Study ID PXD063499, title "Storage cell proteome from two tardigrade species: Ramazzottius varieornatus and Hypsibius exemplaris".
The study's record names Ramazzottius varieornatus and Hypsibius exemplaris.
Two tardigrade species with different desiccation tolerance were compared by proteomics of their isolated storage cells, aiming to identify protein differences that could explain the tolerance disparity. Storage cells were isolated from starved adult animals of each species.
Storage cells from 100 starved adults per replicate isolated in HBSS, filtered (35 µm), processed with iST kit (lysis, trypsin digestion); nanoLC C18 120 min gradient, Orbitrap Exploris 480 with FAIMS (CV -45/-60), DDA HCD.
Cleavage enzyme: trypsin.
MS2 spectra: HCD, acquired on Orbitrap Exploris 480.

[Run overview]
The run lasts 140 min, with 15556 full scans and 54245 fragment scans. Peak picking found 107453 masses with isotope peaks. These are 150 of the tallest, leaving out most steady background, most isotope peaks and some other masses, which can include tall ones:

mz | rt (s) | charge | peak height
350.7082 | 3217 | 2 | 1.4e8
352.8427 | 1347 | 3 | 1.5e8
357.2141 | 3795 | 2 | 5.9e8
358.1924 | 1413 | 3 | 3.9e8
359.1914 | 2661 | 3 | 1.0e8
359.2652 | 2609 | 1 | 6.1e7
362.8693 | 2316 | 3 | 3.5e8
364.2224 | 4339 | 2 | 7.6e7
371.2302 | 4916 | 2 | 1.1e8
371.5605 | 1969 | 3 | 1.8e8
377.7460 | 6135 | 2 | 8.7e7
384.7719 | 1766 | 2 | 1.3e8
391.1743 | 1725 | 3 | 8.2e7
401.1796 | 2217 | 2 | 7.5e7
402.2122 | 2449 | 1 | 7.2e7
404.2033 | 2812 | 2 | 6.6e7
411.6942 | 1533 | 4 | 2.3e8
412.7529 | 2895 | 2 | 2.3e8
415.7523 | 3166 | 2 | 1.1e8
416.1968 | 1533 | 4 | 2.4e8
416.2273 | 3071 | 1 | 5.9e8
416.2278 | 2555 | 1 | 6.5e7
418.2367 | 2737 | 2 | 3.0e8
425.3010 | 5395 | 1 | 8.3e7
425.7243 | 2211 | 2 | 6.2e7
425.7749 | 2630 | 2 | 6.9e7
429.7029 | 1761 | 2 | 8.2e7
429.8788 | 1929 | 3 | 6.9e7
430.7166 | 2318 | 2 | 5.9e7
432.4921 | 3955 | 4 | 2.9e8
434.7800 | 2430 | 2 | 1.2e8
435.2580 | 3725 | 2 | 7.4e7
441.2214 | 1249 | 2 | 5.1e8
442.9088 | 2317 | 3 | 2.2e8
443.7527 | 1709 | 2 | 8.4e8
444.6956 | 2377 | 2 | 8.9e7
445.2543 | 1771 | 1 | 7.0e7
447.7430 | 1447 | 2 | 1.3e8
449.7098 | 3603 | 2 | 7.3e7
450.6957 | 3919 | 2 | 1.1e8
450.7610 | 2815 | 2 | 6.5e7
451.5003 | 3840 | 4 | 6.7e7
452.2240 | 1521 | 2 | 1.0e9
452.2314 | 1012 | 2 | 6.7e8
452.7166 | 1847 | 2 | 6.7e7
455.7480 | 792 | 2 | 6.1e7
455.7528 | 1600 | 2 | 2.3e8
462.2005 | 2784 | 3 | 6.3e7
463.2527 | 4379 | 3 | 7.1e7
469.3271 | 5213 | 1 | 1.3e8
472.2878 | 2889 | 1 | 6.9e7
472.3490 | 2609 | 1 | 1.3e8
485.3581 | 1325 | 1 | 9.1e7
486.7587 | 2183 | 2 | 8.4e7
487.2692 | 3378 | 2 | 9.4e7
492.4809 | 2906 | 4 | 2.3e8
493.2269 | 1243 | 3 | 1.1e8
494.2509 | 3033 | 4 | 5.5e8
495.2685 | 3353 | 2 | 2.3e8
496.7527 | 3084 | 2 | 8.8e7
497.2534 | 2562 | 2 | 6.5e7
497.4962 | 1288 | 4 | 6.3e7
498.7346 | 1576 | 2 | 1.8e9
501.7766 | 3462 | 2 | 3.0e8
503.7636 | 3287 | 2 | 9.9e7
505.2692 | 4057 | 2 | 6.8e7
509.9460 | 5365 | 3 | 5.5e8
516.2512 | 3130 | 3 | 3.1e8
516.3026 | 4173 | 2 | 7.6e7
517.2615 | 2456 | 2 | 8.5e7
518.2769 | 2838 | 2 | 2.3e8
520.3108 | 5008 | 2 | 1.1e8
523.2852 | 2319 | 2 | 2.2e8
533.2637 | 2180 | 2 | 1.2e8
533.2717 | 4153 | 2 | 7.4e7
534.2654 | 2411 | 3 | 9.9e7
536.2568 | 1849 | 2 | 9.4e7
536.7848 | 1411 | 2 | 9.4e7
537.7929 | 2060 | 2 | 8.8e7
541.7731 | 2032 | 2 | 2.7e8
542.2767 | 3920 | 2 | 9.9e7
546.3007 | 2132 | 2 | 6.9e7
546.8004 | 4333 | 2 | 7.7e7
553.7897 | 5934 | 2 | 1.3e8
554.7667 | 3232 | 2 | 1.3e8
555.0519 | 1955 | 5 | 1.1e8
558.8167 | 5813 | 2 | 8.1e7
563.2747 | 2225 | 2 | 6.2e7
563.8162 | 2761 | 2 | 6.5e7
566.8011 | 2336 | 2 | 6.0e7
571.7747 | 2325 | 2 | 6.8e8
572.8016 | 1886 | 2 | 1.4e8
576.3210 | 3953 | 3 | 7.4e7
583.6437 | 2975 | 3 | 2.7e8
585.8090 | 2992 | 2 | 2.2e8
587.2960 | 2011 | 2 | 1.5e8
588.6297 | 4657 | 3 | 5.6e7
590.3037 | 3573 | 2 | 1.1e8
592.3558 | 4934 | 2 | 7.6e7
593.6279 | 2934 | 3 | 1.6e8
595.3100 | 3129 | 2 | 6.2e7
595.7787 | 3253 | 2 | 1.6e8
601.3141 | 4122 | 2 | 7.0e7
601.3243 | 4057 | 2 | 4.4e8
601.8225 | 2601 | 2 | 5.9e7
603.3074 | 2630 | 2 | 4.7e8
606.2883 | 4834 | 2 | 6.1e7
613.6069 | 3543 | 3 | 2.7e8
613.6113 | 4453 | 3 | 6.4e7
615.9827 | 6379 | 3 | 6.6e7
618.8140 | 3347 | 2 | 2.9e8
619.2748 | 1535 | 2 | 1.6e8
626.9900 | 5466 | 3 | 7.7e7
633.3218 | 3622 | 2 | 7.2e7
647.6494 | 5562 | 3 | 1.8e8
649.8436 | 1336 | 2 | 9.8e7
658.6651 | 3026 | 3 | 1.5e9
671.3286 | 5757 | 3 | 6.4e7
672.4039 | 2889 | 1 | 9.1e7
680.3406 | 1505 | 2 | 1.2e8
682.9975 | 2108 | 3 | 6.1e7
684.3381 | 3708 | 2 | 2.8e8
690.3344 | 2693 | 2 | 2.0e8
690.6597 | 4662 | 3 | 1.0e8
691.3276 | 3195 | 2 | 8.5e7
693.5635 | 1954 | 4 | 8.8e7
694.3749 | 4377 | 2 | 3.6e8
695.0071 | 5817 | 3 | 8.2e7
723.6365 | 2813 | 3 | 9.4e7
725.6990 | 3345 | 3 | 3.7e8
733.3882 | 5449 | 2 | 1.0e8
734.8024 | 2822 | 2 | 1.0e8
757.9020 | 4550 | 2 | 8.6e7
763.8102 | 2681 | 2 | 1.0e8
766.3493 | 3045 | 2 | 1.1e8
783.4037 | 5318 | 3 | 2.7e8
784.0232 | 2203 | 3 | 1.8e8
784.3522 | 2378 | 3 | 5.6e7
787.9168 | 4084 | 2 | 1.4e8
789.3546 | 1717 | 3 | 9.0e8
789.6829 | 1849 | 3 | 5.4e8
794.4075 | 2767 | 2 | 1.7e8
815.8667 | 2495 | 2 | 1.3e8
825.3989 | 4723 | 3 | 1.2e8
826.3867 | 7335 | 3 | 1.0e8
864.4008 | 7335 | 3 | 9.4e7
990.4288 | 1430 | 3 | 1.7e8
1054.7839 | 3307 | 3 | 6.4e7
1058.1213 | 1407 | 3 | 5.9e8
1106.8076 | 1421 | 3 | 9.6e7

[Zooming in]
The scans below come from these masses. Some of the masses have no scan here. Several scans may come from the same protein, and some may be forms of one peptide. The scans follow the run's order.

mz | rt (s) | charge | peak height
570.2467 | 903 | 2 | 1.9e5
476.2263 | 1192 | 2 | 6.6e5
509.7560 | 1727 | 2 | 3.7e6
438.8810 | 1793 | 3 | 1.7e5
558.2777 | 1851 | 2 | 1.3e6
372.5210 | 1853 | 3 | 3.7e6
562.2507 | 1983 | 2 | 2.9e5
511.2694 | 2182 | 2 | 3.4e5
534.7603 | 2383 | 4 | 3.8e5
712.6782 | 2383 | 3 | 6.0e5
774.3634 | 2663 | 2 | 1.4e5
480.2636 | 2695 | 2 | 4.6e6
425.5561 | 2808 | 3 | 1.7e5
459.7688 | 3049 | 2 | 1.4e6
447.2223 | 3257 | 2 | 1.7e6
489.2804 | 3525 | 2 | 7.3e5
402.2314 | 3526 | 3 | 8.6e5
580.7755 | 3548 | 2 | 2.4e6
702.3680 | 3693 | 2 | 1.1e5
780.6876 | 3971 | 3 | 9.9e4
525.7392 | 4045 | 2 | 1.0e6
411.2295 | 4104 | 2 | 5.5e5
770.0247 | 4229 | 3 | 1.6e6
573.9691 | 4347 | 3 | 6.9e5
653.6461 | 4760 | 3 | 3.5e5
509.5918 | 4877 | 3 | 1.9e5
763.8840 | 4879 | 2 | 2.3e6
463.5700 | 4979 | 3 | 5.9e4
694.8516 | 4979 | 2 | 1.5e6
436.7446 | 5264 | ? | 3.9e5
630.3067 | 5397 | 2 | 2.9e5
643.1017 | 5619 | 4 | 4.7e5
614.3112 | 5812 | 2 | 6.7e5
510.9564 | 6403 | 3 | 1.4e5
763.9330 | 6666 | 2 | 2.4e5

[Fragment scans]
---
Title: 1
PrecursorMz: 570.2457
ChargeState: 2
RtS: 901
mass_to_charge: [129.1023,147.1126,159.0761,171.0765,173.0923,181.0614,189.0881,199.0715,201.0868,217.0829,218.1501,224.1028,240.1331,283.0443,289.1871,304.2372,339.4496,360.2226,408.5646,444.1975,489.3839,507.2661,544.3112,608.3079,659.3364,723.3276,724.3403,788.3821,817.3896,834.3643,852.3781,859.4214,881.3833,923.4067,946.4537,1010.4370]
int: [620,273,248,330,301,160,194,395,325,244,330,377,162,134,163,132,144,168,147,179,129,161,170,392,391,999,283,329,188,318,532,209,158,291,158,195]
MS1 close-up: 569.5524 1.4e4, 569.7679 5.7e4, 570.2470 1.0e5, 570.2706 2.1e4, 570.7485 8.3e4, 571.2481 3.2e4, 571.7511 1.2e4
Sequences that fit:
1) ESAEDTM(+15.99)AAAK [0.99]
Annotation: 129.1023 = y1-H2O, 147.1126 = y1, 159.0761 = internal SA, 173.0923 = internal AE-CO, 189.0881 = a2, 199.0715 = b2-H2O, 201.0868 = internal AE, 217.0829 = b2, 218.1501 = y2, 289.1871 = y3, 360.2226 = y4, 507.2661 = y5, 544.3112 = y6-CH4SO, 608.3079 = y6, 659.3364 = y7-CH4SO, 723.3276 = y7, 788.3821 = y8-CH4SO, 834.3643 = y8-H2O, 852.3781 = y8, 859.4214 = y9-CH4SO, 923.4067 = y9, 946.4537 = y10-CH4SO, 1010.4370 = y10

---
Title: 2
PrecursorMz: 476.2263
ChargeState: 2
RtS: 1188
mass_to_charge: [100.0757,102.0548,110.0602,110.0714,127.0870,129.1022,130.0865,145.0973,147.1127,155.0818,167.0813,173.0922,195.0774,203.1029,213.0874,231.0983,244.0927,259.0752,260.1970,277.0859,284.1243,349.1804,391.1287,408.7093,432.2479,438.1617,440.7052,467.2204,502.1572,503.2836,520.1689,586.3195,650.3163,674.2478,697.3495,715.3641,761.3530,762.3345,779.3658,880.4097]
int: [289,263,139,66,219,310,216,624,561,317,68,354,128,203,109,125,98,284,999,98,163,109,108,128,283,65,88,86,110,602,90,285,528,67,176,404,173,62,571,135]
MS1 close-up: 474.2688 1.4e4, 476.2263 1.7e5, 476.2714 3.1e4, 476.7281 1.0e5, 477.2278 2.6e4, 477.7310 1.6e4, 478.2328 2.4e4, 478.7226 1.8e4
Sequences that fit:
1) ATEM(+15.99)AGDLK [0.99]
Annotation: 102.0548 = E immonium, 129.1022 = y1-H2O, 130.0865 = y1-NH3, 145.0973 = a2, 147.1127 = y1, 155.0818 = b2-H2O, 173.0922 = b2, 203.1029 = internal TE-CO, 213.0874 = internal TE-H2O, 231.0983 = internal TE, 244.0927 = internal AGD, 259.0752 = internal EM(+15.99)-H2O, 260.1970 = y2, 277.0859 = internal EM(+15.99), 284.1243 = b3-H2O, 391.1287 = internal M(+15.99)AGD, 408.7093 = y8-CH4SO++, 432.2479 = y4, 440.7052 = y8++, 467.2204 = precursor-H2O++, 503.2836 = y5, 586.3195 = y6-CH4SO, 650.3163 = y6, 674.2478 = b7-H2O, 715.3641 = y7-CH4SO, 761.3530 = y7-H2O, 762.3345 = y7-NH3, 779.3658 = y7, 880.4097 = y8

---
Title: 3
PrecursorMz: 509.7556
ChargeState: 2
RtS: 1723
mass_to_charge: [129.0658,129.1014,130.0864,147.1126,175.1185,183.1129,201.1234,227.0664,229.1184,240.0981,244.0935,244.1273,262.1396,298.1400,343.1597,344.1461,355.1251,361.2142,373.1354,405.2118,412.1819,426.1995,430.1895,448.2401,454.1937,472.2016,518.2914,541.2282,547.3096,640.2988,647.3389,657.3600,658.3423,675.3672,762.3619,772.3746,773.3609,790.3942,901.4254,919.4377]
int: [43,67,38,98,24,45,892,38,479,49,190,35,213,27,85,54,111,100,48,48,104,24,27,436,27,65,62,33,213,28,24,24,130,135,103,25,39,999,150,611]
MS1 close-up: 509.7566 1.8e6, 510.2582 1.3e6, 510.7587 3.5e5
Sequences that fit:
1) VEDQVSVDK [0.99]
Annotation: 129.1014 = y1-H2O, 130.0864 = y1-NH3, 147.1126 = y1, 201.1234 = a2, 229.1184 = b2, 244.0935 = internal DQ, 244.1273 = y2-H2O, 262.1396 = y2, 343.1597 = internal DQV, 344.1461 = b3, 355.1251 = internal EDQ-H2O, 373.1354 = internal EDQ, 448.2401 = y4, 454.1937 = b4-H2O, 472.2016 = b4, 547.3096 = y5, 640.2988 = b6-H2O, 657.3600 = y6-H2O, 658.3423 = y6-NH3, 675.3672 = y6, 773.3609 = y7-NH3, 790.3942 = y7, 901.4254 = y8-H2O, 919.4377 = y8

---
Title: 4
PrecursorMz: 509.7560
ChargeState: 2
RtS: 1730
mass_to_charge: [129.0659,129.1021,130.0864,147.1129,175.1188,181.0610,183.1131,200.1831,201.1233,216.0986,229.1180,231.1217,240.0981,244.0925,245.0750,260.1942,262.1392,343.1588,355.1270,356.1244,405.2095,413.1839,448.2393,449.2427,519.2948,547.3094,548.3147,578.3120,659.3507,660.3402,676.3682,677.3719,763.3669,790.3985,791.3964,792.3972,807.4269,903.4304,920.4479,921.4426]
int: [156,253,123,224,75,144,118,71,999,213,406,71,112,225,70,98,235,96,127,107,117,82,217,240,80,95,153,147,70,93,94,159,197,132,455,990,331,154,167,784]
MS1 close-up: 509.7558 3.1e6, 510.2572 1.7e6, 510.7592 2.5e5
The same precursor as scan 3 and at about the same time. Recurring here: that scan's b2, y1, y2, y4, y5 and y7.
Sequences that fit:
1) VEDQVSVDK [0.99]
Annotation: 129.1021 = y1-H2O, 130.0864 = y1-NH3, 147.1129 = y1, 201.1233 = a2, 229.1180 = b2, 262.1392 = y2, 343.1588 = internal DQV, 448.2393 = y4, 547.3094 = y5, 790.3985 = y7

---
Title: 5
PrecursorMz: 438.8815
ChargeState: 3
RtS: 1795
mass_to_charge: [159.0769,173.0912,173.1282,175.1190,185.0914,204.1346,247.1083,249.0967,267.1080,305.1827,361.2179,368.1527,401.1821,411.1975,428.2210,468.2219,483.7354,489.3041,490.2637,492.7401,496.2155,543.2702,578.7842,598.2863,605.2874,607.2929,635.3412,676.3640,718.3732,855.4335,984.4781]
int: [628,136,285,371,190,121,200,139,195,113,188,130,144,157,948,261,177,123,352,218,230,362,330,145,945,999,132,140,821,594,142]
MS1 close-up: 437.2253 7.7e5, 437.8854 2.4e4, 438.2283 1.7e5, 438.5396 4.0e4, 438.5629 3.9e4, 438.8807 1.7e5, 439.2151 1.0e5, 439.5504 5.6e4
Sequences that fit:
1) TGATEHIDESVR [0.99]
Annotation: 159.0769 = b2, 173.0912 = internal AT, 175.1190 = y1, 249.0967 = internal EH-H2O, 267.1080 = internal EH, 361.2179 = y3, 428.2210 = y7++, 483.7354 = y8-H2O++, 490.2637 = y4, 492.7401 = y8++, 543.2702 = y9++, 578.7842 = y10++, 598.2863 = y11-H2O++, 605.2874 = y5, 607.2929 = y11++, 718.3732 = y6, 855.4335 = y7, 984.4781 = y8

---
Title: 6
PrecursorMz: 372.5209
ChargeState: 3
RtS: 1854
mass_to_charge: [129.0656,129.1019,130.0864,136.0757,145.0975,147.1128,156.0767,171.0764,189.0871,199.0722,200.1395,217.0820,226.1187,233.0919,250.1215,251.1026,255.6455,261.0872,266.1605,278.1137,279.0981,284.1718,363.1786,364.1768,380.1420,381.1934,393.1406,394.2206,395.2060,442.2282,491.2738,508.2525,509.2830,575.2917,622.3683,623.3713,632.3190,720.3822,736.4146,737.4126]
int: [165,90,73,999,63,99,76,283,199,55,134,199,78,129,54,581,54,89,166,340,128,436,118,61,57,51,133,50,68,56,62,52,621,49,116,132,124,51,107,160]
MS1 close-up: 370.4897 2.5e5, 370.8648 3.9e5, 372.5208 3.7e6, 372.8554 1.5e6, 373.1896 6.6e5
Sequences that fit:
1) TDYNLPQHK [0.99]
Annotation: 129.1019 = y1-H2O, 130.0864 = y1-NH3, 136.0757 = Y immonium, 147.1128 = y1, 189.0871 = a2, 199.0722 = b2-H2O, 217.0820 = b2, 226.1187 = internal PQ, 251.1026 = internal DY-CO, 266.1605 = y2-H2O, 278.1137 = internal YN, 279.0981 = internal DY, 284.1718 = y2, 363.1786 = internal PQH, 380.1420 = b3, 393.1406 = internal DYN, 394.2206 = y3-H2O, 395.2060 = y3-NH3, 491.2738 = y4-H2O, 509.2830 = y4, 622.3683 = y5, 736.4146 = y6

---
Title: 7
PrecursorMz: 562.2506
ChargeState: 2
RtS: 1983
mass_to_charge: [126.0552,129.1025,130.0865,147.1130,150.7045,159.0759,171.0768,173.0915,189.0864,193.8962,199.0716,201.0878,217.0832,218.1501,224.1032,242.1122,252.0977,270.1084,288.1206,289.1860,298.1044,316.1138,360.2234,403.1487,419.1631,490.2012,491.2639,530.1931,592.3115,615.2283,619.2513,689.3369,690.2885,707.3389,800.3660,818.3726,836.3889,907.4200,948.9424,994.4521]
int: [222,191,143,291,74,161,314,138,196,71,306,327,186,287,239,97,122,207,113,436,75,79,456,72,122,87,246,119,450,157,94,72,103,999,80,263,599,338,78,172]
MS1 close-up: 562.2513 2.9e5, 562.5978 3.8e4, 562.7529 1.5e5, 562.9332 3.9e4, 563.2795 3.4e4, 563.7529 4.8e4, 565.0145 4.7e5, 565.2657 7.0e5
Compared with scan 1, the neutral mass is about 15.99 Da lighter. The peaks in common include that scan's b2, y1, y2, y3 and y4. Moved by the same mass: scan 1's y5 to 491.2639, y6 to 592.3115, y7 to 707.3389, y8 to 836.3889, y9 to 907.4200.
Sequences that fit:
1) ESAEDTMAAAK [0.99]
Annotation: 129.1025 = y1-H2O, 130.0865 = y1-NH3, 147.1130 = y1, 159.0759 = internal SA, 173.0915 = internal AE-CO, 189.0864 = a2, 199.0716 = b2-H2O, 201.0878 = internal AE, 217.0832 = b2, 218.1501 = y2, 270.1084 = b3-H2O, 288.1206 = b3, 289.1860 = y3, 298.1044 = internal AED-H2O, 316.1138 = internal AED, 360.2234 = y4, 403.1487 = internal SAED, 419.1631 = internal DTMA, 491.2639 = y5, 592.3115 = y6, 615.2283 = b6-H2O, 689.3369 = y7-H2O, 707.3389 = y7, 818.3726 = y8-H2O, 836.3889 = y8, 907.4200 = y9, 994.4521 = y10

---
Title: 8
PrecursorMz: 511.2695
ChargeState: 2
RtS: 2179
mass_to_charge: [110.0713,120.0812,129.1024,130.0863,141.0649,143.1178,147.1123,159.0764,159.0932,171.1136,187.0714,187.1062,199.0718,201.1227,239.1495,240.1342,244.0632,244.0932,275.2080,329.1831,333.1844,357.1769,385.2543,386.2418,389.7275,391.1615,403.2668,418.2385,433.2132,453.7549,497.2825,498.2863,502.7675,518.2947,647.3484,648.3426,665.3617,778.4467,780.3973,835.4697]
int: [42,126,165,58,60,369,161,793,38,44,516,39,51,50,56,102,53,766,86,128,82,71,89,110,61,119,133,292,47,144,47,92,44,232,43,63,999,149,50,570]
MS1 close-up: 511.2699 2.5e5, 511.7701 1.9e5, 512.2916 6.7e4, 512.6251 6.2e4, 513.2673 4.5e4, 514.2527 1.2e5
Sequences that fit:
1) DAGIFDQKK [0.99]
Annotation: 120.0812 = F immonium, 129.1024 = y1-H2O, 130.0863 = y1-NH3, 143.1178 = internal GI-CO, 147.1123 = y1, 159.0764 = a2, 171.1136 = internal GI, 187.0714 = b2, 244.0932 = b3, 275.2080 = y2, 329.1831 = a4, 333.1844 = y5++, 357.1769 = b4, 385.2543 = y3-H2O, 386.2418 = y3-NH3, 389.7275 = y6++, 391.1615 = internal FDQ, 403.2668 = y3, 418.2385 = y7++, 453.7549 = y8++, 518.2947 = y4, 647.3484 = y5-H2O, 665.3617 = y5, 778.4467 = y6, 835.4697 = y7

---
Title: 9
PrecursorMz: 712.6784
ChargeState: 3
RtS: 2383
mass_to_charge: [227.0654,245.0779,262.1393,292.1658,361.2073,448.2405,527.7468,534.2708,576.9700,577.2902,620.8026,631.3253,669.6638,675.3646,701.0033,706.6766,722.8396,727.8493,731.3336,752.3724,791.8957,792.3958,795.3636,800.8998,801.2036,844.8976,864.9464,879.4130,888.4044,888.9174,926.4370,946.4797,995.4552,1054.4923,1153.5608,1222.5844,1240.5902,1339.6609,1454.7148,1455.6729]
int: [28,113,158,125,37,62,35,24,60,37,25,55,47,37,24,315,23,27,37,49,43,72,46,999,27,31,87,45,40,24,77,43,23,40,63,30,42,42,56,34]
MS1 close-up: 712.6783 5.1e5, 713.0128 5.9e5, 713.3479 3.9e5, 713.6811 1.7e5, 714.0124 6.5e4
Relative to scan 3, the neutral mass is about 1117.52 Da heavier. Recurring here: scan 3's y2, y4 and y6.
Sequences that fit:
1) EDYKPSNQRVEDQVSVDK [0.99]
Annotation: 227.0654 = b2-H2O, 245.0779 = b2, 262.1393 = y2, 292.1658 = internal YK, 361.2073 = y3, 448.2405 = y4, 576.9700 = y15+++, 631.3253 = y16+++, 669.6638 = y17+++, 675.3646 = y6, 706.6766 = precursor-H2O+++, 731.3336 = b12++, 752.3724 = y13++, 791.8957 = y14-H2O++, 792.3958 = y14-H2O++ isotope, 795.3636 = b13++, 800.8998 = y14++, 844.8976 = b14++, 864.9464 = y15++, 879.4130 = b15-H2O++, 888.4044 = b15++, 946.4797 = y16++, 995.4552 = b17++

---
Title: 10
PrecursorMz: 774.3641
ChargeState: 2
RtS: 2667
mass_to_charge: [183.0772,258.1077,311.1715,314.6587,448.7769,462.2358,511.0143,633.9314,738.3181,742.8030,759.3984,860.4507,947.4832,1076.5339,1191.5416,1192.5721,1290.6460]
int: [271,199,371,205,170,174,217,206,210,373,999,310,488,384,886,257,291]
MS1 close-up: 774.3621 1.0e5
Sequences that fit:
1) EAGVDESTPTVSEAR [0.99]
Annotation: 183.0772 = b2-H2O, 258.1077 = b3, 462.2358 = y4, 759.3984 = y7, 860.4507 = y8, 947.4832 = y9, 1076.5339 = y10, 1191.5416 = y11

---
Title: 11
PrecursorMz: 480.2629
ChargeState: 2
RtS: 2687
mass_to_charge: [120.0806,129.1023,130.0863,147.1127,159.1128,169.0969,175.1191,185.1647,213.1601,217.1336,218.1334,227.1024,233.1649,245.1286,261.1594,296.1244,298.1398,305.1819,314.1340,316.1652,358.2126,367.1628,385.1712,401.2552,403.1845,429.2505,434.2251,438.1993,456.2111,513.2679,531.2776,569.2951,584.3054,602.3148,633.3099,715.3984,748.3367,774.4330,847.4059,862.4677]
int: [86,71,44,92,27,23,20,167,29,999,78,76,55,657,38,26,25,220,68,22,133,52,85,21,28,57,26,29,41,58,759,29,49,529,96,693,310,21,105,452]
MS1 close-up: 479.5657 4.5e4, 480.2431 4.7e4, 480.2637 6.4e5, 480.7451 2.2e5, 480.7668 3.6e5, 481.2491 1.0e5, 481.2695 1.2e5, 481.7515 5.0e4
Sequences that fit:
1) PFIAPESAK [0.99]
Annotation: 120.0806 = F immonium, 129.1023 = y1-H2O, 130.0863 = y1-NH3, 147.1127 = y1, 169.0969 = internal AP, 217.1336 = a2, 227.1024 = internal PE, 233.1649 = internal FI-CO, 245.1286 = b2, 261.1594 = internal FI, 296.1244 = internal PES-H2O, 298.1398 = internal APE, 305.1819 = y3, 314.1340 = internal PES, 358.2126 = b3, 385.1712 = internal APES, 401.2552 = a4, 429.2505 = b4, 434.2251 = y4, 513.2679 = y5-H2O, 531.2776 = y5, 584.3054 = y6-H2O, 602.3148 = y6, 715.3984 = y7, 862.4677 = y8

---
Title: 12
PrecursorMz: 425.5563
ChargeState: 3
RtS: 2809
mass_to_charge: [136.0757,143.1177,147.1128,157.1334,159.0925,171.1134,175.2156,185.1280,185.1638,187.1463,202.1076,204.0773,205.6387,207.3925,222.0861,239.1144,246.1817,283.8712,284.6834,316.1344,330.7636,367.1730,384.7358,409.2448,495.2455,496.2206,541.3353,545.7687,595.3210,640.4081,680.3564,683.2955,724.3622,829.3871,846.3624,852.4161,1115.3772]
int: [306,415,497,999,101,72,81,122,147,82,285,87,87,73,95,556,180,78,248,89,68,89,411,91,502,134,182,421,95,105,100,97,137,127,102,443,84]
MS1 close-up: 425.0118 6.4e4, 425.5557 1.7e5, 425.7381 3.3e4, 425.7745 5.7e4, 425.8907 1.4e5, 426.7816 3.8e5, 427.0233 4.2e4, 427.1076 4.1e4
Sequences that fit:
1) AITHQEWYVK [0.99]
Annotation: 136.0757 = Y immonium, 147.1128 = y1, 157.1334 = a2, 159.0925 = W immonium, 185.1280 = b2, 239.1144 = internal TH, 246.1817 = y2, 367.1730 = internal THQ, 409.2448 = y3, 495.2455 = y7++, 545.7687 = y8++, 595.3210 = y4, 724.3622 = y5, 852.4161 = y6

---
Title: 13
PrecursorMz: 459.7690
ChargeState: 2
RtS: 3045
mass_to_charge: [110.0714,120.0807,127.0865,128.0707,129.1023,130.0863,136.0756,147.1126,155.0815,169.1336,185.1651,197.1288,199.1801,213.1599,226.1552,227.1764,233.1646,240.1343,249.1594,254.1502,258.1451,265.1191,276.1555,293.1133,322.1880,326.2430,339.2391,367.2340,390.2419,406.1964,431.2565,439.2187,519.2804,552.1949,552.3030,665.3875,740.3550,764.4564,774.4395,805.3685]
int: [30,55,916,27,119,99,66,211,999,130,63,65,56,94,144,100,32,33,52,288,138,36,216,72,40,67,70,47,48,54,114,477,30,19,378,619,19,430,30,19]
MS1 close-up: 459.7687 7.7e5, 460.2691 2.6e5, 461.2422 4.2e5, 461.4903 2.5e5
Sequences that fit:
1) GPVIIYEK [0.99]
Annotation: 127.0865 = a2, 129.1023 = y1-H2O, 130.0863 = y1-NH3, 136.0756 = Y immonium, 147.1126 = y1, 155.0815 = b2, 169.1336 = internal PV-CO, 185.1651 = internal VI-CO, 197.1288 = internal PV, 199.1801 = internal II-CO, 213.1599 = internal VI, 226.1552 = a3, 227.1764 = internal II, 254.1502 = b3, 258.1451 = y2-H2O, 265.1191 = internal YE-CO, 276.1555 = y2, 293.1133 = internal YE, 326.2430 = internal VII, 339.2391 = a4, 367.2340 = b4, 390.2419 = internal IIY, 406.1964 = internal IYE, 431.2565 = y7++, 439.2187 = y3, 519.2804 = internal IIYE, 552.3030 = y4, 665.3875 = y5, 764.4564 = y6

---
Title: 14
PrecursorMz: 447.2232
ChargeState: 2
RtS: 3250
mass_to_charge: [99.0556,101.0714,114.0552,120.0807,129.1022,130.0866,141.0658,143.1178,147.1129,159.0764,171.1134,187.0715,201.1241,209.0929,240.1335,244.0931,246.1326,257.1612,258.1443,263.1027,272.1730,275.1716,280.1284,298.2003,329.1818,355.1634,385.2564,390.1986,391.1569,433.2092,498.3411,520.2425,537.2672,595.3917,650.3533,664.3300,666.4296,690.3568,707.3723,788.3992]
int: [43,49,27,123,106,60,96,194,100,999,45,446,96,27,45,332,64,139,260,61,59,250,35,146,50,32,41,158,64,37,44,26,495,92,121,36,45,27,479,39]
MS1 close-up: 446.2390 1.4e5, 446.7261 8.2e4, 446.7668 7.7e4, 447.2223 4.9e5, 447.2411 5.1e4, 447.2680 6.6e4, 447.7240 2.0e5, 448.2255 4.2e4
Against scan 8, the neutral mass is about 128.09 Da lighter. The peaks in common include that scan's b2, b3 and y1. Shifted by that mass: scan 8's y3 to 275.1716 (y2 here), y4 to 390.1986 (y3 here), y5 to 537.2672 (y4 here), y6 to 650.3533 (y5 here), y7 to 707.3723 (y6 here).
Sequences that fit:
1) DAGIFDQK [0.99]
Annotation: 101.0714 = Q immonium, 120.0807 = F immonium, 129.1022 = y1-H2O, 130.0866 = y1-NH3, 143.1178 = internal GI-CO, 147.1129 = y1, 159.0764 = a2, 171.1134 = internal GI, 187.0715 = b2, 244.0931 = b3, 257.1612 = y2-H2O, 258.1443 = y2-NH3, 263.1027 = internal FD, 275.1716 = y2, 390.1986 = y3, 433.2092 = internal GIFD, 520.2425 = y4-NH3, 537.2672 = y4, 650.3533 = y5, 707.3723 = y6

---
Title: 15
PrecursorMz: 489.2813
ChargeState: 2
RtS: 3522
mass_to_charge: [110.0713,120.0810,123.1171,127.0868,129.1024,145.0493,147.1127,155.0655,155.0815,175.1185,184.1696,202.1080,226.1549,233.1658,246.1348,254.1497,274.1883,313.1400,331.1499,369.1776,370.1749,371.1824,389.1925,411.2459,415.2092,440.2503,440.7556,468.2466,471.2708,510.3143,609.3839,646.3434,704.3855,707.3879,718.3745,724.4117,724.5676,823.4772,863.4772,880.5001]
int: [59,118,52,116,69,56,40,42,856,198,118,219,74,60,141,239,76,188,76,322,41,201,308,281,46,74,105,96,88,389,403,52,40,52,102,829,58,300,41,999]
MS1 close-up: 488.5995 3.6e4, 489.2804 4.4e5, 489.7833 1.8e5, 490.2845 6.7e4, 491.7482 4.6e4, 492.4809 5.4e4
Sequences that fit:
1) PGVDVVHVR [0.99]
Annotation: 110.0713 = H immonium, 127.0868 = a2, 155.0815 = b2, 175.1185 = y1, 226.1549 = a3, 254.1497 = b3, 274.1883 = y2, 369.1776 = b4, 411.2459 = y3, 440.2503 = a5, 440.7556 = y8++, 468.2466 = b5, 510.3143 = y4, 609.3839 = y5, 707.3879 = y6-NH3, 724.4117 = y6, 823.4772 = y7, 863.4772 = y8-NH3, 880.5001 = y8

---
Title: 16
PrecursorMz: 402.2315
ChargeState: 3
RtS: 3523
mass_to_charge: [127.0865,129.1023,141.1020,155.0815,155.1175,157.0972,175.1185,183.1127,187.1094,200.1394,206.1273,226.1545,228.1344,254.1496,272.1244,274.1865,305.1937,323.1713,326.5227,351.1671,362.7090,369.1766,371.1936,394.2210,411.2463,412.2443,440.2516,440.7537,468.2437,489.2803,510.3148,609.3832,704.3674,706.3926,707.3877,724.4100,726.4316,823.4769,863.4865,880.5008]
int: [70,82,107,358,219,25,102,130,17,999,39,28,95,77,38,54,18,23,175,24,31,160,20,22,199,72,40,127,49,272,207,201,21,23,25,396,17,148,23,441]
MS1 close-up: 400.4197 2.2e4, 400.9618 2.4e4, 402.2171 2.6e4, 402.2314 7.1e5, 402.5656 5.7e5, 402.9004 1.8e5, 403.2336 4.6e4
Relative to scan 15, this peptide measures about 227.12 Da heavier. The two peak together, so the shorter may have broken off the longer in the ion source. The peaks in common include that scan's y2, y3, y4, y5, y6, y7, y8 and y8++.
Sequences that fit:
1) NIPGVDVVHVR [0.99]
Annotation: 127.0865 = internal PG-CO, 129.1023 = internal GV-CO, 155.0815 = internal PG, 157.0972 = internal GV, 175.1185 = y1, 200.1394 = a2, 206.1273 = y3++, 228.1344 = b2, 254.1496 = internal PGV, 272.1244 = internal GVD, 274.1865 = y2, 305.1937 = y5++, 326.5227 = y9+++, 362.7090 = y6++, 369.1766 = internal PGVD, 371.1936 = internal GVDV, 394.2210 = y3-NH3, 411.2463 = y3, 412.2443 = y7++, 440.7537 = y8++, 468.2437 = internal PGVDV, 489.2803 = y9++, 510.3148 = y4, 609.3832 = y5, 706.3926 = y6-H2O, 707.3877 = y6-NH3, 724.4100 = y6, 823.4769 = y7, 880.5008 = y8

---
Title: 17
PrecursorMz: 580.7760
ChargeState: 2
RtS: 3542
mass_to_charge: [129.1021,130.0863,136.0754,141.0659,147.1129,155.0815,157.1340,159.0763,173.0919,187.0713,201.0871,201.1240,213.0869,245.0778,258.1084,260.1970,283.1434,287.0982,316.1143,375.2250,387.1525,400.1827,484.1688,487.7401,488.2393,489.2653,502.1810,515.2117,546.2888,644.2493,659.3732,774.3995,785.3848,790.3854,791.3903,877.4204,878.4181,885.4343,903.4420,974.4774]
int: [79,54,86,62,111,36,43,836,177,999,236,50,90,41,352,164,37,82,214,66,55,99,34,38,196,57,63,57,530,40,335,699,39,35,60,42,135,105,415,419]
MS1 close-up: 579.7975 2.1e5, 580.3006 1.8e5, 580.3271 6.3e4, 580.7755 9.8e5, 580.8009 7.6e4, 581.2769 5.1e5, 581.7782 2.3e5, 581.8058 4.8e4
Sequences that fit:
1) DAAEDIGNDIK [0.99]
Annotation: 129.1021 = y1-H2O, 130.0863 = y1-NH3, 147.1129 = y1, 159.0763 = a2, 173.0919 = internal AE-CO, 187.0713 = b2, 201.0871 = internal AE, 245.0778 = internal ED, 258.1084 = b3, 260.1970 = y2, 287.0982 = internal GND, 316.1143 = internal AED, 375.2250 = y3, 387.1525 = b4, 400.1827 = internal DIGN, 484.1688 = b5-H2O, 487.7401 = y9++, 489.2653 = y4, 502.1810 = b5, 546.2888 = y5, 659.3732 = y6, 774.3995 = y7, 885.4343 = y8-H2O, 903.4420 = y8, 974.4774 = y9

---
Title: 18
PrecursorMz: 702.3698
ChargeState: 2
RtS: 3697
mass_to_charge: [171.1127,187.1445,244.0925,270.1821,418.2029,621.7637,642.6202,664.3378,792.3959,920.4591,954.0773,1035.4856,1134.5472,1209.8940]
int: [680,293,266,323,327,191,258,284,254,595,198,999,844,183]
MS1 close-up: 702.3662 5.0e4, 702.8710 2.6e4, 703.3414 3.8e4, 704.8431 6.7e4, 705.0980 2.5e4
Sequences that fit:
1) VAVVDQQFVNER [0.99]
Annotation: 171.1127 = b2, 244.0925 = internal DQ, 270.1821 = b3, 418.2029 = y3, 664.3378 = y5, 792.3959 = y6, 920.4591 = y7, 1035.4856 = y8, 1134.5472 = y9

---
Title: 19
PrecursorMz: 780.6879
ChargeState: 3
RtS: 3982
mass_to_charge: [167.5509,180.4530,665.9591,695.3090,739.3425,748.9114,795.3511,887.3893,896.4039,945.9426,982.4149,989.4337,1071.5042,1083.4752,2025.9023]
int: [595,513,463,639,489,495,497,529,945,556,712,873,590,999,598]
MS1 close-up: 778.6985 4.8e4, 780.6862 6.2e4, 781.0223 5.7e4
Sequences that fit:
1) QAYSVSDLAGHQTSAESW(+31.99)GTGR [0.35]
Annotation: 695.3090 = y6, 887.3893 = y17-H2O++, 896.4039 = y17++, 945.9426 = y18++, 982.4149 = y9, 989.4337 = y19++, 1083.4752 = y10

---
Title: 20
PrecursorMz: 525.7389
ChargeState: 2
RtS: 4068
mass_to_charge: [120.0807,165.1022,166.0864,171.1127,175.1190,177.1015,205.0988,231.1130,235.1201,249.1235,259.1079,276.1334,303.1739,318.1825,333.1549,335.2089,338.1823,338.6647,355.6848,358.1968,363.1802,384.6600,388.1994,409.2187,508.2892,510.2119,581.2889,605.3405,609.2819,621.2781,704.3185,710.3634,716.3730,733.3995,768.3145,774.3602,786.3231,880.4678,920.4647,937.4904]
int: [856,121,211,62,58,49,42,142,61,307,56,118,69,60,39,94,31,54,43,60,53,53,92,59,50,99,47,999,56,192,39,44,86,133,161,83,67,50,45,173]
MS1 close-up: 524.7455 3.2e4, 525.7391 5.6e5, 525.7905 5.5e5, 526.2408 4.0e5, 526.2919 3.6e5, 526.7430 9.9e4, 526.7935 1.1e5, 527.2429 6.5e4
Sequences that fit:
1) EFPHQM(+15.99)VF [0.90]
Annotation: 120.0807 = F immonium, 166.0864 = y1, 249.1235 = a2, 259.1079 = b2-H2O, 363.1802 = internal PHQ, 384.6600 = b6-H2O++, 510.2119 = internal PHQM(+15.99), 609.2819 = internal PHQM(+15.99)V, 621.2781 = b5-H2O, 710.3634 = y6-CH4SO, 768.3145 = b6-H2O, 774.3602 = y6, 786.3231 = b6
Another precursor seems to contribute: LGFQPVAYR/2 at m/z 525.79, with 171.1127 = b2, 175.1190 = y1, 318.1825 = b3, 338.1823 = y2, 409.2187 = y3, 508.2892 = y4, 605.3405 = y5, 733.3995 = y6, 880.4678 = y7, 937.4904 = y8

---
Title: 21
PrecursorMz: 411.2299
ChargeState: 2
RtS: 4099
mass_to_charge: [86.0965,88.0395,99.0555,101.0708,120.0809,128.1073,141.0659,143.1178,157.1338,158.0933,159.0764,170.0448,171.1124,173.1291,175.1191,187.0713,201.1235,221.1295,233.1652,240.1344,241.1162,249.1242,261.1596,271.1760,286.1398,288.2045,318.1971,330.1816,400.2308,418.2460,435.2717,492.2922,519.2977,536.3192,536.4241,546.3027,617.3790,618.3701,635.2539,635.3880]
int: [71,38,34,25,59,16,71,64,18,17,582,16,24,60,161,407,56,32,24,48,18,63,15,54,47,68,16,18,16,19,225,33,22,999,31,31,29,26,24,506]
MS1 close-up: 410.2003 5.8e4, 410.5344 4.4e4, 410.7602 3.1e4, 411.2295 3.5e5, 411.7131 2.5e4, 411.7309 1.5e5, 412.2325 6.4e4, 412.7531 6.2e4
Sequences that fit:
1) DAVTFLR [0.99]
Annotation: 86.0965 = L/I immonium, 88.0395 = a1, 120.0809 = F immonium, 143.1178 = internal AV-CO, 158.0933 = y1-NH3, 159.0764 = a2, 171.1124 = internal AV, 173.1291 = internal VT-CO, 175.1191 = y1, 187.0713 = b2, 201.1235 = internal VT, 221.1295 = internal TF-CO, 233.1652 = internal FL-CO, 249.1242 = internal TF, 261.1596 = internal FL, 271.1760 = y2-NH3, 286.1398 = b3, 288.2045 = y2, 318.1971 = y5++, 418.2460 = y3-NH3, 435.2717 = y3, 519.2977 = y4-NH3, 536.3192 = y4, 617.3790 = y5-H2O, 635.3880 = y5

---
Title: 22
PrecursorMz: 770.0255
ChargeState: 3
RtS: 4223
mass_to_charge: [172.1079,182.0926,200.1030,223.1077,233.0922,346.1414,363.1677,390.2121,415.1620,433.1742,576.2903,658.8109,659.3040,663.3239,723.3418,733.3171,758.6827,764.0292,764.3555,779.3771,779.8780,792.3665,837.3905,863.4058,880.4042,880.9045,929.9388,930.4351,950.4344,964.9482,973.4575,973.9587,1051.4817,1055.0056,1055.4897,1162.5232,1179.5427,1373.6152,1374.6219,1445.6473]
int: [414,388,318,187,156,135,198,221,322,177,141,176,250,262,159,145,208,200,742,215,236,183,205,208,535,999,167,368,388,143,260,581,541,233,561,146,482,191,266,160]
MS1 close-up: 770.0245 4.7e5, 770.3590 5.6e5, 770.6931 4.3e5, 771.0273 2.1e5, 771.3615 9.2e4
Sequences that fit:
1) QAYSVSDLAGHQTSAESWGTGR [0.99]
Annotation: 172.1079 = a2, 182.0926 = b2-H2O, 200.1030 = b2, 346.1414 = b3-NH3, 363.1677 = b3, 390.2121 = y4, 433.1742 = b4-NH3, 576.2903 = y5, 658.8109 = y12++, 663.3239 = y6, 723.3418 = b14++, 733.3171 = b7-H2O, 764.0292 = precursor-H2O+++, 764.3555 = precursor-NH3+++, 779.3771 = y15++, 779.8780 = y15++ isotope, 792.3665 = y7, 863.4058 = y8, 880.4042 = y17++, 880.9045 = y17++ isotope, 929.9388 = y18++, 930.4351 = y18++ isotope, 950.4344 = y9, 964.9482 = y19-NH3++, 973.4575 = y19++, 973.9587 = y19++ isotope, 1051.4817 = y10, 1055.0056 = y20++, 1162.5232 = y11-NH3, 1179.5427 = y11, 1373.6152 = y13, 1374.6219 = y13 isotope

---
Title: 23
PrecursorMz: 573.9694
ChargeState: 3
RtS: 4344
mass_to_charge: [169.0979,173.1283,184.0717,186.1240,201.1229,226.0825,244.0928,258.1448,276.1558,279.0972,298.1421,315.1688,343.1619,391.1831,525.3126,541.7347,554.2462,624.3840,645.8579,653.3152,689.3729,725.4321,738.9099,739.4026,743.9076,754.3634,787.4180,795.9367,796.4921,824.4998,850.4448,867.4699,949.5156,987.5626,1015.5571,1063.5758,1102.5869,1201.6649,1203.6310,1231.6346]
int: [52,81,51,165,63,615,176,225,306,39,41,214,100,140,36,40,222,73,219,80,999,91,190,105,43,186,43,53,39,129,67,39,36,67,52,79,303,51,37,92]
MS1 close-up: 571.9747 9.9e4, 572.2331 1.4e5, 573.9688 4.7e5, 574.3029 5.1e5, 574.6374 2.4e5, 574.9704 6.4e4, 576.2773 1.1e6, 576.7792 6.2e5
Sequences that fit:
1) (+42.01)-SNVSARPLVTVYDEK [0.99]
Annotation: 173.1283 = internal VT-CO, 201.1229 = internal VT, 226.0825 = b2-H2O, 244.0928 = b2, 258.1448 = y2-H2O, 276.1558 = y2, 279.0972 = internal YD, 315.1688 = a3, 343.1619 = b3, 391.1831 = y3, 554.2462 = y4, 645.8579 = y11++, 653.3152 = y5, 689.3729 = y12++, 738.9099 = y13++, 754.3634 = y6, 787.4180 = y14-NH3++, 795.9367 = y14++, 850.4448 = b8-NH3, 867.4699 = b8, 949.5156 = b9-NH3, 1063.5758 = y9, 1201.6649 = y10-H2O

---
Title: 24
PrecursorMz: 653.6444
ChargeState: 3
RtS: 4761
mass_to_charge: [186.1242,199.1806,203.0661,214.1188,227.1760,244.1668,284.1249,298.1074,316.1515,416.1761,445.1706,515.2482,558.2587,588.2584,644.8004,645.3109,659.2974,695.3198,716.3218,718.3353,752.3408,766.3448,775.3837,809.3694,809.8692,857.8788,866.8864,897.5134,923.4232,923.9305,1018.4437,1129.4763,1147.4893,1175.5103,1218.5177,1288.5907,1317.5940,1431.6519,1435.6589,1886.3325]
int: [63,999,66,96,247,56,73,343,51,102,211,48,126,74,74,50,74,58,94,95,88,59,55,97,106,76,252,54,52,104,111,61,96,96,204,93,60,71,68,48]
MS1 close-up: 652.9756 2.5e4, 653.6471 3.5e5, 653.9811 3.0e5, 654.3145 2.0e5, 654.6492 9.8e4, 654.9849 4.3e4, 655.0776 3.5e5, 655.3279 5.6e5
Sequences that fit:
1) LLDSVNVAEHEGHLFC(+47.98)K [0.90]
Annotation: 186.1242 = internal VN-CO, 199.1806 = a2, 203.0661 = internal DS, 214.1188 = internal VN, 227.1760 = b2, 298.1074 = y2, 316.1515 = internal LDS, 416.1761 = internal DSVN, 445.1706 = y3, 558.2587 = y4, 659.2974 = y11++, 695.3198 = y5, 716.3218 = y12++, 752.3408 = y6, 809.3694 = y14++, 809.8692 = y14++ isotope, 857.8788 = y15-H2O++, 866.8864 = y15++, 923.4232 = y16++, 923.9305 = y16++ isotope, 1018.4437 = y8, 1129.4763 = y9-H2O, 1147.4893 = y9, 1218.5177 = y10, 1317.5940 = y11, 1431.6519 = y12

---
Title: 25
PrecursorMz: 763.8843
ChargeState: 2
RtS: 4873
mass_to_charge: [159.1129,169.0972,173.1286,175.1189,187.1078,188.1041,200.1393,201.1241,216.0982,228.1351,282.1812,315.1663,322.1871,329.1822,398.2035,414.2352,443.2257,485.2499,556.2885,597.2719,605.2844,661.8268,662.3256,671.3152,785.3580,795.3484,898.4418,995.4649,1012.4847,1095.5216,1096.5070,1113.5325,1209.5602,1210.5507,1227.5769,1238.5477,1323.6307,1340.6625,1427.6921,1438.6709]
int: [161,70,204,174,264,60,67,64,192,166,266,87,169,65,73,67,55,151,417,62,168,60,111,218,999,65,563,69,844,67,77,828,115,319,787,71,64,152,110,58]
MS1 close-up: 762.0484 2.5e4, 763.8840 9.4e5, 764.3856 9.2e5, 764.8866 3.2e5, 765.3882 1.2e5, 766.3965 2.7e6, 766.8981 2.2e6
Sequences that fit:
1) VSLNTNINDAYFR [0.99]
Annotation: 159.1129 = a2, 169.0972 = b2-H2O, 173.1286 = internal SL-CO, 175.1189 = y1, 187.1078 = b2, 188.1041 = internal NT-CO, 200.1393 = internal LN-CO, 201.1241 = internal SL, 216.0982 = internal NT, 228.1351 = internal LN, 282.1812 = b3-H2O, 315.1663 = internal SLN, 322.1871 = y2, 329.1822 = internal LNT, 414.2352 = b4, 443.2257 = internal LNTN, 485.2499 = y3, 556.2885 = y4, 605.2844 = y10-H2O++, 661.8268 = y11-H2O++, 662.3256 = y11-NH3++, 671.3152 = y5, 785.3580 = y6, 898.4418 = y7, 995.4649 = y8-NH3, 1012.4847 = y8, 1095.5216 = y9-H2O, 1096.5070 = y9-NH3, 1113.5325 = y9, 1209.5602 = y10-H2O, 1210.5507 = y10-NH3, 1227.5769 = y10, 1323.6307 = y11-NH3, 1340.6625 = y11, 1427.6921 = y12

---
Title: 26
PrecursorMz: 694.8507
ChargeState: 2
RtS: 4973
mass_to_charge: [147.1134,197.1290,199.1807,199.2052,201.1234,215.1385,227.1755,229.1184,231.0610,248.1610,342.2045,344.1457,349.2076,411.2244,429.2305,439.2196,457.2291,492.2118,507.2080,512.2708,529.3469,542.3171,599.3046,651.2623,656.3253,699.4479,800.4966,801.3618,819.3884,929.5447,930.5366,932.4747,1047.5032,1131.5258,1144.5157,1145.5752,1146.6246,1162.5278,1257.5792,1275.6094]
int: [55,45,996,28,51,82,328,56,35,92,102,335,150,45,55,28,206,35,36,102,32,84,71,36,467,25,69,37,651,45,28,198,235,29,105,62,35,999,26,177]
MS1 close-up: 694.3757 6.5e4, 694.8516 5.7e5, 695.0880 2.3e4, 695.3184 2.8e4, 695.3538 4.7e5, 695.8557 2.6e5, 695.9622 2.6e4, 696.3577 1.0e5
Sequences that fit:
1) LLDDLYGSYTTK [0.99]
Annotation: 147.1134 = y1, 199.1807 = a2, 201.1234 = internal LD-CO, 227.1755 = b2, 229.1184 = internal LD, 231.0610 = internal DD, 248.1610 = y2, 342.2045 = b3, 344.1457 = internal LDD, 349.2076 = y3, 439.2196 = b4-H2O, 457.2291 = b4, 507.2080 = internal DDLY, 512.2708 = y4, 599.3046 = y5, 656.3253 = y6, 819.3884 = y7, 932.4747 = y8, 1047.5032 = y9, 1144.5157 = y10-H2O, 1162.5278 = y10, 1275.6094 = y11

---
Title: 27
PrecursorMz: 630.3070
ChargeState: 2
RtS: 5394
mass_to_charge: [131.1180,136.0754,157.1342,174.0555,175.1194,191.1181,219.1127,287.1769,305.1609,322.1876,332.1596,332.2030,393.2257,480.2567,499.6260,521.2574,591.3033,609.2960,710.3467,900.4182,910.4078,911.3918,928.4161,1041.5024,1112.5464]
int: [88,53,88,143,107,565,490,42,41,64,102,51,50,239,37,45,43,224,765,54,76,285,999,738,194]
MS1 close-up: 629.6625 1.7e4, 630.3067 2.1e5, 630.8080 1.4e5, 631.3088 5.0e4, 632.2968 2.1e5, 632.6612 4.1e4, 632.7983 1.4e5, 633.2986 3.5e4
Sequences that fit:
1) FAIW(+31.99)TESAFR [0.90]
Annotation: 175.1194 = y1, 191.1181 = a2, 219.1127 = b2, 305.1609 = y2-NH3, 322.1876 = y2, 332.1596 = internal IW(+31.99), 393.2257 = y3, 480.2567 = y4, 521.2574 = y8++, 609.2960 = y5, 710.3467 = y6, 910.4078 = y7-H2O, 911.3918 = y7-NH3, 928.4161 = y7, 1041.5024 = y8, 1112.5464 = y9

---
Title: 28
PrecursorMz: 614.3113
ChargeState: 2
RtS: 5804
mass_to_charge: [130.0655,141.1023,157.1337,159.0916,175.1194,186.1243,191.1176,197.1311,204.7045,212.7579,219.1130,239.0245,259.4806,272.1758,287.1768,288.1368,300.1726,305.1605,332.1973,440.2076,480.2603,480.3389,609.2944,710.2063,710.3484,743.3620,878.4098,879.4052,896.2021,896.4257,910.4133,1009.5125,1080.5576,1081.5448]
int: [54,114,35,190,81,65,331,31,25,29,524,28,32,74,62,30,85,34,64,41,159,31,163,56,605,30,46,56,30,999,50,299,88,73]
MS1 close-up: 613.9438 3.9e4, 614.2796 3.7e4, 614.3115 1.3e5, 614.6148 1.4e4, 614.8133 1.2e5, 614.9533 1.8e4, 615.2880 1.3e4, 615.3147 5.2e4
Against scan 27, the neutral mass is about 31.99 Da lighter. Shared peaks include scan 27's b2, y1, y4, y5 and y6. Shifted by that mass: that scan's y7 to 896.4257, y8 to 1009.5125, y9 to 1080.5576.
Sequences that fit:
1) FAIWTESAFR [0.99]
Annotation: 159.0916 = W immonium, 175.1194 = y1, 191.1176 = a2, 219.1130 = b2, 272.1758 = internal IW-CO, 288.1368 = internal WT, 300.1726 = internal IW, 305.1605 = y2-NH3, 332.1973 = b3, 440.2076 = y7-NH3++, 480.2603 = y4, 609.2944 = y5, 710.3484 = y6, 878.4098 = y7-H2O, 879.4052 = y7-NH3, 896.4257 = y7, 1009.5125 = y8, 1080.5576 = y9

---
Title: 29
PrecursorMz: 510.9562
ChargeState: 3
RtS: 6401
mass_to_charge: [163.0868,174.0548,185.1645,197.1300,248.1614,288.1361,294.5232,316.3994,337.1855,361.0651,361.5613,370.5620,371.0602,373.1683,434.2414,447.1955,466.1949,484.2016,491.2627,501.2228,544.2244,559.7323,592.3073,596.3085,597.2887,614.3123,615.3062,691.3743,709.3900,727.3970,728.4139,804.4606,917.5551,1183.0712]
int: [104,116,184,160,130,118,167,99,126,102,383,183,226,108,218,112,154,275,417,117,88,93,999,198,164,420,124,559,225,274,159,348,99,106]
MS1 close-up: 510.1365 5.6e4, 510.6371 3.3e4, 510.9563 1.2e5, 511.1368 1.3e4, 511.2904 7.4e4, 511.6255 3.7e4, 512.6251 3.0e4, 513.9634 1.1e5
Sequences that fit:
1) QLDSGLLLVTGPW(+3.99)K [0.90]
Annotation: 288.1361 = internal PW(+3.99), 337.1855 = y2, 373.1683 = internal LDSG, 434.2414 = y3, 484.2016 = b5-NH3, 491.2627 = y4, 501.2228 = b5, 592.3073 = y5, 596.3085 = b6-H2O, 597.2887 = b6-NH3, 614.3123 = b6, 691.3743 = y6, 709.3900 = b7-H2O, 727.3970 = b7, 804.4606 = y7, 917.5551 = y8

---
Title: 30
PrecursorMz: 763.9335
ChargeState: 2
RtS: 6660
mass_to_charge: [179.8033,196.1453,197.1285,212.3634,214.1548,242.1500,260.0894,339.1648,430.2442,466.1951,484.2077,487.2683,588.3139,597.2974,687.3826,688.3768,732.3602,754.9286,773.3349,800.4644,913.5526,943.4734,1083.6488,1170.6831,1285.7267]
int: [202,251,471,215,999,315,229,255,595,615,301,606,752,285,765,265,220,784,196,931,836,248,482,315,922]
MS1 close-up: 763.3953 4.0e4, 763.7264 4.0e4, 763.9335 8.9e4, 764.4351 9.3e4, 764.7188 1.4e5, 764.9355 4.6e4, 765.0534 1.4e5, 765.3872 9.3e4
Against scan 29, this peptide measures about 3.99 Da lighter. Moved by the same mass: that scan's y3 to 430.2442, y4 to 487.2683, y5 to 588.3139, y6 to 687.3826, y7 to 800.4644.
Sequences that fit:
1) QLDSGLLLVTGPWK [0.99]
Annotation: 214.1548 = a2, 242.1500 = b2, 260.0894 = internal DSG, 339.1648 = b3-H2O, 430.2442 = y3, 484.2077 = b5-NH3, 487.2683 = y4, 588.3139 = y5, 597.2974 = b6-NH3, 687.3826 = y6, 754.9286 = precursor-H2O++, 800.4644 = y7, 913.5526 = y8, 1083.6488 = y10, 1170.6831 = y11, 1285.7267 = y12

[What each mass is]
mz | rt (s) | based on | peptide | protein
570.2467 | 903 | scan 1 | ESAEDTM(+15.99)AAAK | LEA10 (A0A1D1UR32)
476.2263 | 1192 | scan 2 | ATEM(+15.99)AGDLK | LEA10 (A0A1D1UR32)
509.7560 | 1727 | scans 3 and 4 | VEDQVSVDK | Large ribosomal subunit protein eL6 (A0A1D1VVH7)
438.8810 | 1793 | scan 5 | TGATEHIDESVR | Uncharacterized protein (A0A1D1VF84)
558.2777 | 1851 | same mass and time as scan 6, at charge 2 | TDYNLPQHK | Large ribosomal subunit protein uL4 C-terminal domain-containing protein (A0A1D1V998)
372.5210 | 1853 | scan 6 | TDYNLPQHK | Large ribosomal subunit protein uL4 C-terminal domain-containing protein (A0A1D1V998)
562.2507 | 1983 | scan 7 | ESAEDTMAAAK | LEA10 (A0A1D1UR32)
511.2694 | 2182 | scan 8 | DAGIFDQKK | Large ribosomal subunit protein eL6 (A0A1D1VVH7)
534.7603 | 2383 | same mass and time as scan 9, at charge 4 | EDYKPSNQRVEDQVSVDK | Large ribosomal subunit protein eL6 (A0A1D1VVH7)
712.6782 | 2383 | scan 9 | EDYKPSNQRVEDQVSVDK | Large ribosomal subunit protein eL6 (A0A1D1VVH7)
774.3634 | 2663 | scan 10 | EAGVDESTPTVSEAR | Uncharacterized protein (A0A1D1VF84)
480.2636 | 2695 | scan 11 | PFIAPESAK | LIM zinc-binding domain-containing protein (A0A1D1V724)
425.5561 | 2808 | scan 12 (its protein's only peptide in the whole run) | AITHQEWYVK | 3-oxo-5alpha-steroid 4-dehydrogenase (NADP(+)) (A0A1D1UVM0) (rests on one peptide)
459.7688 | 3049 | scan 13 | GPVIIYEK | Large ribosomal subunit protein uL4 C-terminal domain-containing protein (A0A1D1V998)
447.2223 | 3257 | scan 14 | DAGIFDQK | Large ribosomal subunit protein eL6 (A0A1D1VVH7)
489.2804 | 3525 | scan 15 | PGVDVVHVR | Large ribosomal subunit protein uL4 C-terminal domain-containing protein (A0A1D1V998)
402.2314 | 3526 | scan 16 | NIPGVDVVHVR | Large ribosomal subunit protein uL4 C-terminal domain-containing protein (A0A1D1V998)
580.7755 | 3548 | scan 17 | DAAEDIGNDIK | LEA10 (A0A1D1UR32)
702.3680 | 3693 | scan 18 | VAVVDQQFVNER | Uncharacterized protein (A0A1D1VF84)
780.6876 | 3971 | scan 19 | QAYSVSDLAGHQTSAESW(+31.99)GTGR (only a guess) | Large ribosomal subunit protein uL4 C-terminal domain-containing protein (A0A1D1V998), if the peptide is right
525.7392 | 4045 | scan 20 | EFPHQM(+15.99)VF | Large ribosomal subunit protein eL6 (A0A1D1VVH7)
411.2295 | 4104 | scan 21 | DAVTFLR | Large ribosomal subunit protein uL4 C-terminal domain-containing protein (A0A1D1V998)
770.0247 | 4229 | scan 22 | QAYSVSDLAGHQTSAESWGTGR | Large ribosomal subunit protein uL4 C-terminal domain-containing protein (A0A1D1V998)
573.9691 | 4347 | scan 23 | (+42.01)-SNVSARPLVTVYDEK | Large ribosomal subunit protein uL4 C-terminal domain-containing protein (A0A1D1V998)
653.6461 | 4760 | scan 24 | LLDSVNVAEHEGHLFC(+47.98)K | LIM zinc-binding domain-containing protein (A0A1D1V724)
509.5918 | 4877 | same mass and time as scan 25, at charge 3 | VSLNTNINDAYFR | Large ribosomal subunit protein eL6 (A0A1D1VVH7)
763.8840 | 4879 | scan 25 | VSLNTNINDAYFR | Large ribosomal subunit protein eL6 (A0A1D1VVH7)
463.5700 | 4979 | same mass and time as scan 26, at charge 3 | LLDDLYGSYTTK | Large ribosomal subunit protein uL4 C-terminal domain-containing protein (A0A1D1V998)
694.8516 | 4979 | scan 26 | LLDDLYGSYTTK | Large ribosomal subunit protein uL4 C-terminal domain-containing protein (A0A1D1V998)
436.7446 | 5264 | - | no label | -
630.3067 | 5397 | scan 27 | FAIW(+31.99)TESAFR | Large ribosomal subunit protein uL4 C-terminal domain-containing protein (A0A1D1V998)
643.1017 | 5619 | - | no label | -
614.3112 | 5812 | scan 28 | FAIWTESAFR | Large ribosomal subunit protein uL4 C-terminal domain-containing protein (A0A1D1V998)
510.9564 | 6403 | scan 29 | QLDSGLLLVTGPW(+3.99)K | Large ribosomal subunit protein eL6 (A0A1D1VVH7)
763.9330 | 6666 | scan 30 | QLDSGLLLVTGPWK | Large ribosomal subunit protein eL6 (A0A1D1VVH7)

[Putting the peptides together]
- Scans 1, 2, 7 and 17: 3 peptides of LEA10 (RvY_02596-1, A0A1D1UR32). These scans cover residues 29-39, 86-94 and 106-116 of its 197 residues.
- Scans 3, 4, 8, 9, 14, 20, 25, 29 and 30: 7 peptides of Large ribosomal subunit protein eL6 (RvY_14544-1, A0A1D1VVH7). These scans cover residues 138-151, 177-189, 198-224 and 253-260 of its 260 residues.
- Scans 5, 10 and 18: 3 peptides of Uncharacterized protein (RvY_08508, A0A1D1VF84). These scans cover residues 1215-1226, 1552-1563 and 3030-3044 of its 3804 residues.
- Scans 6, 13, 15, 16, 21, 22, 23, 26, 27 and 28: 9 peptides of Large ribosomal subunit protein uL4 C-terminal domain-containing protein (RvY_09390-1, A0A1D1V998). These scans cover residues 2-16, 52-73, 168-174, 208-215, 225-235, 251-272 and 277-285 of its 396 residues. Scan 19 may belong here too.
- Scans 11 and 24: 2 peptides of LIM zinc-binding domain-containing protein (RvY_08743-1, A0A1D1V724). These scans cover residues 2-10 and 44-60 of its 106 residues.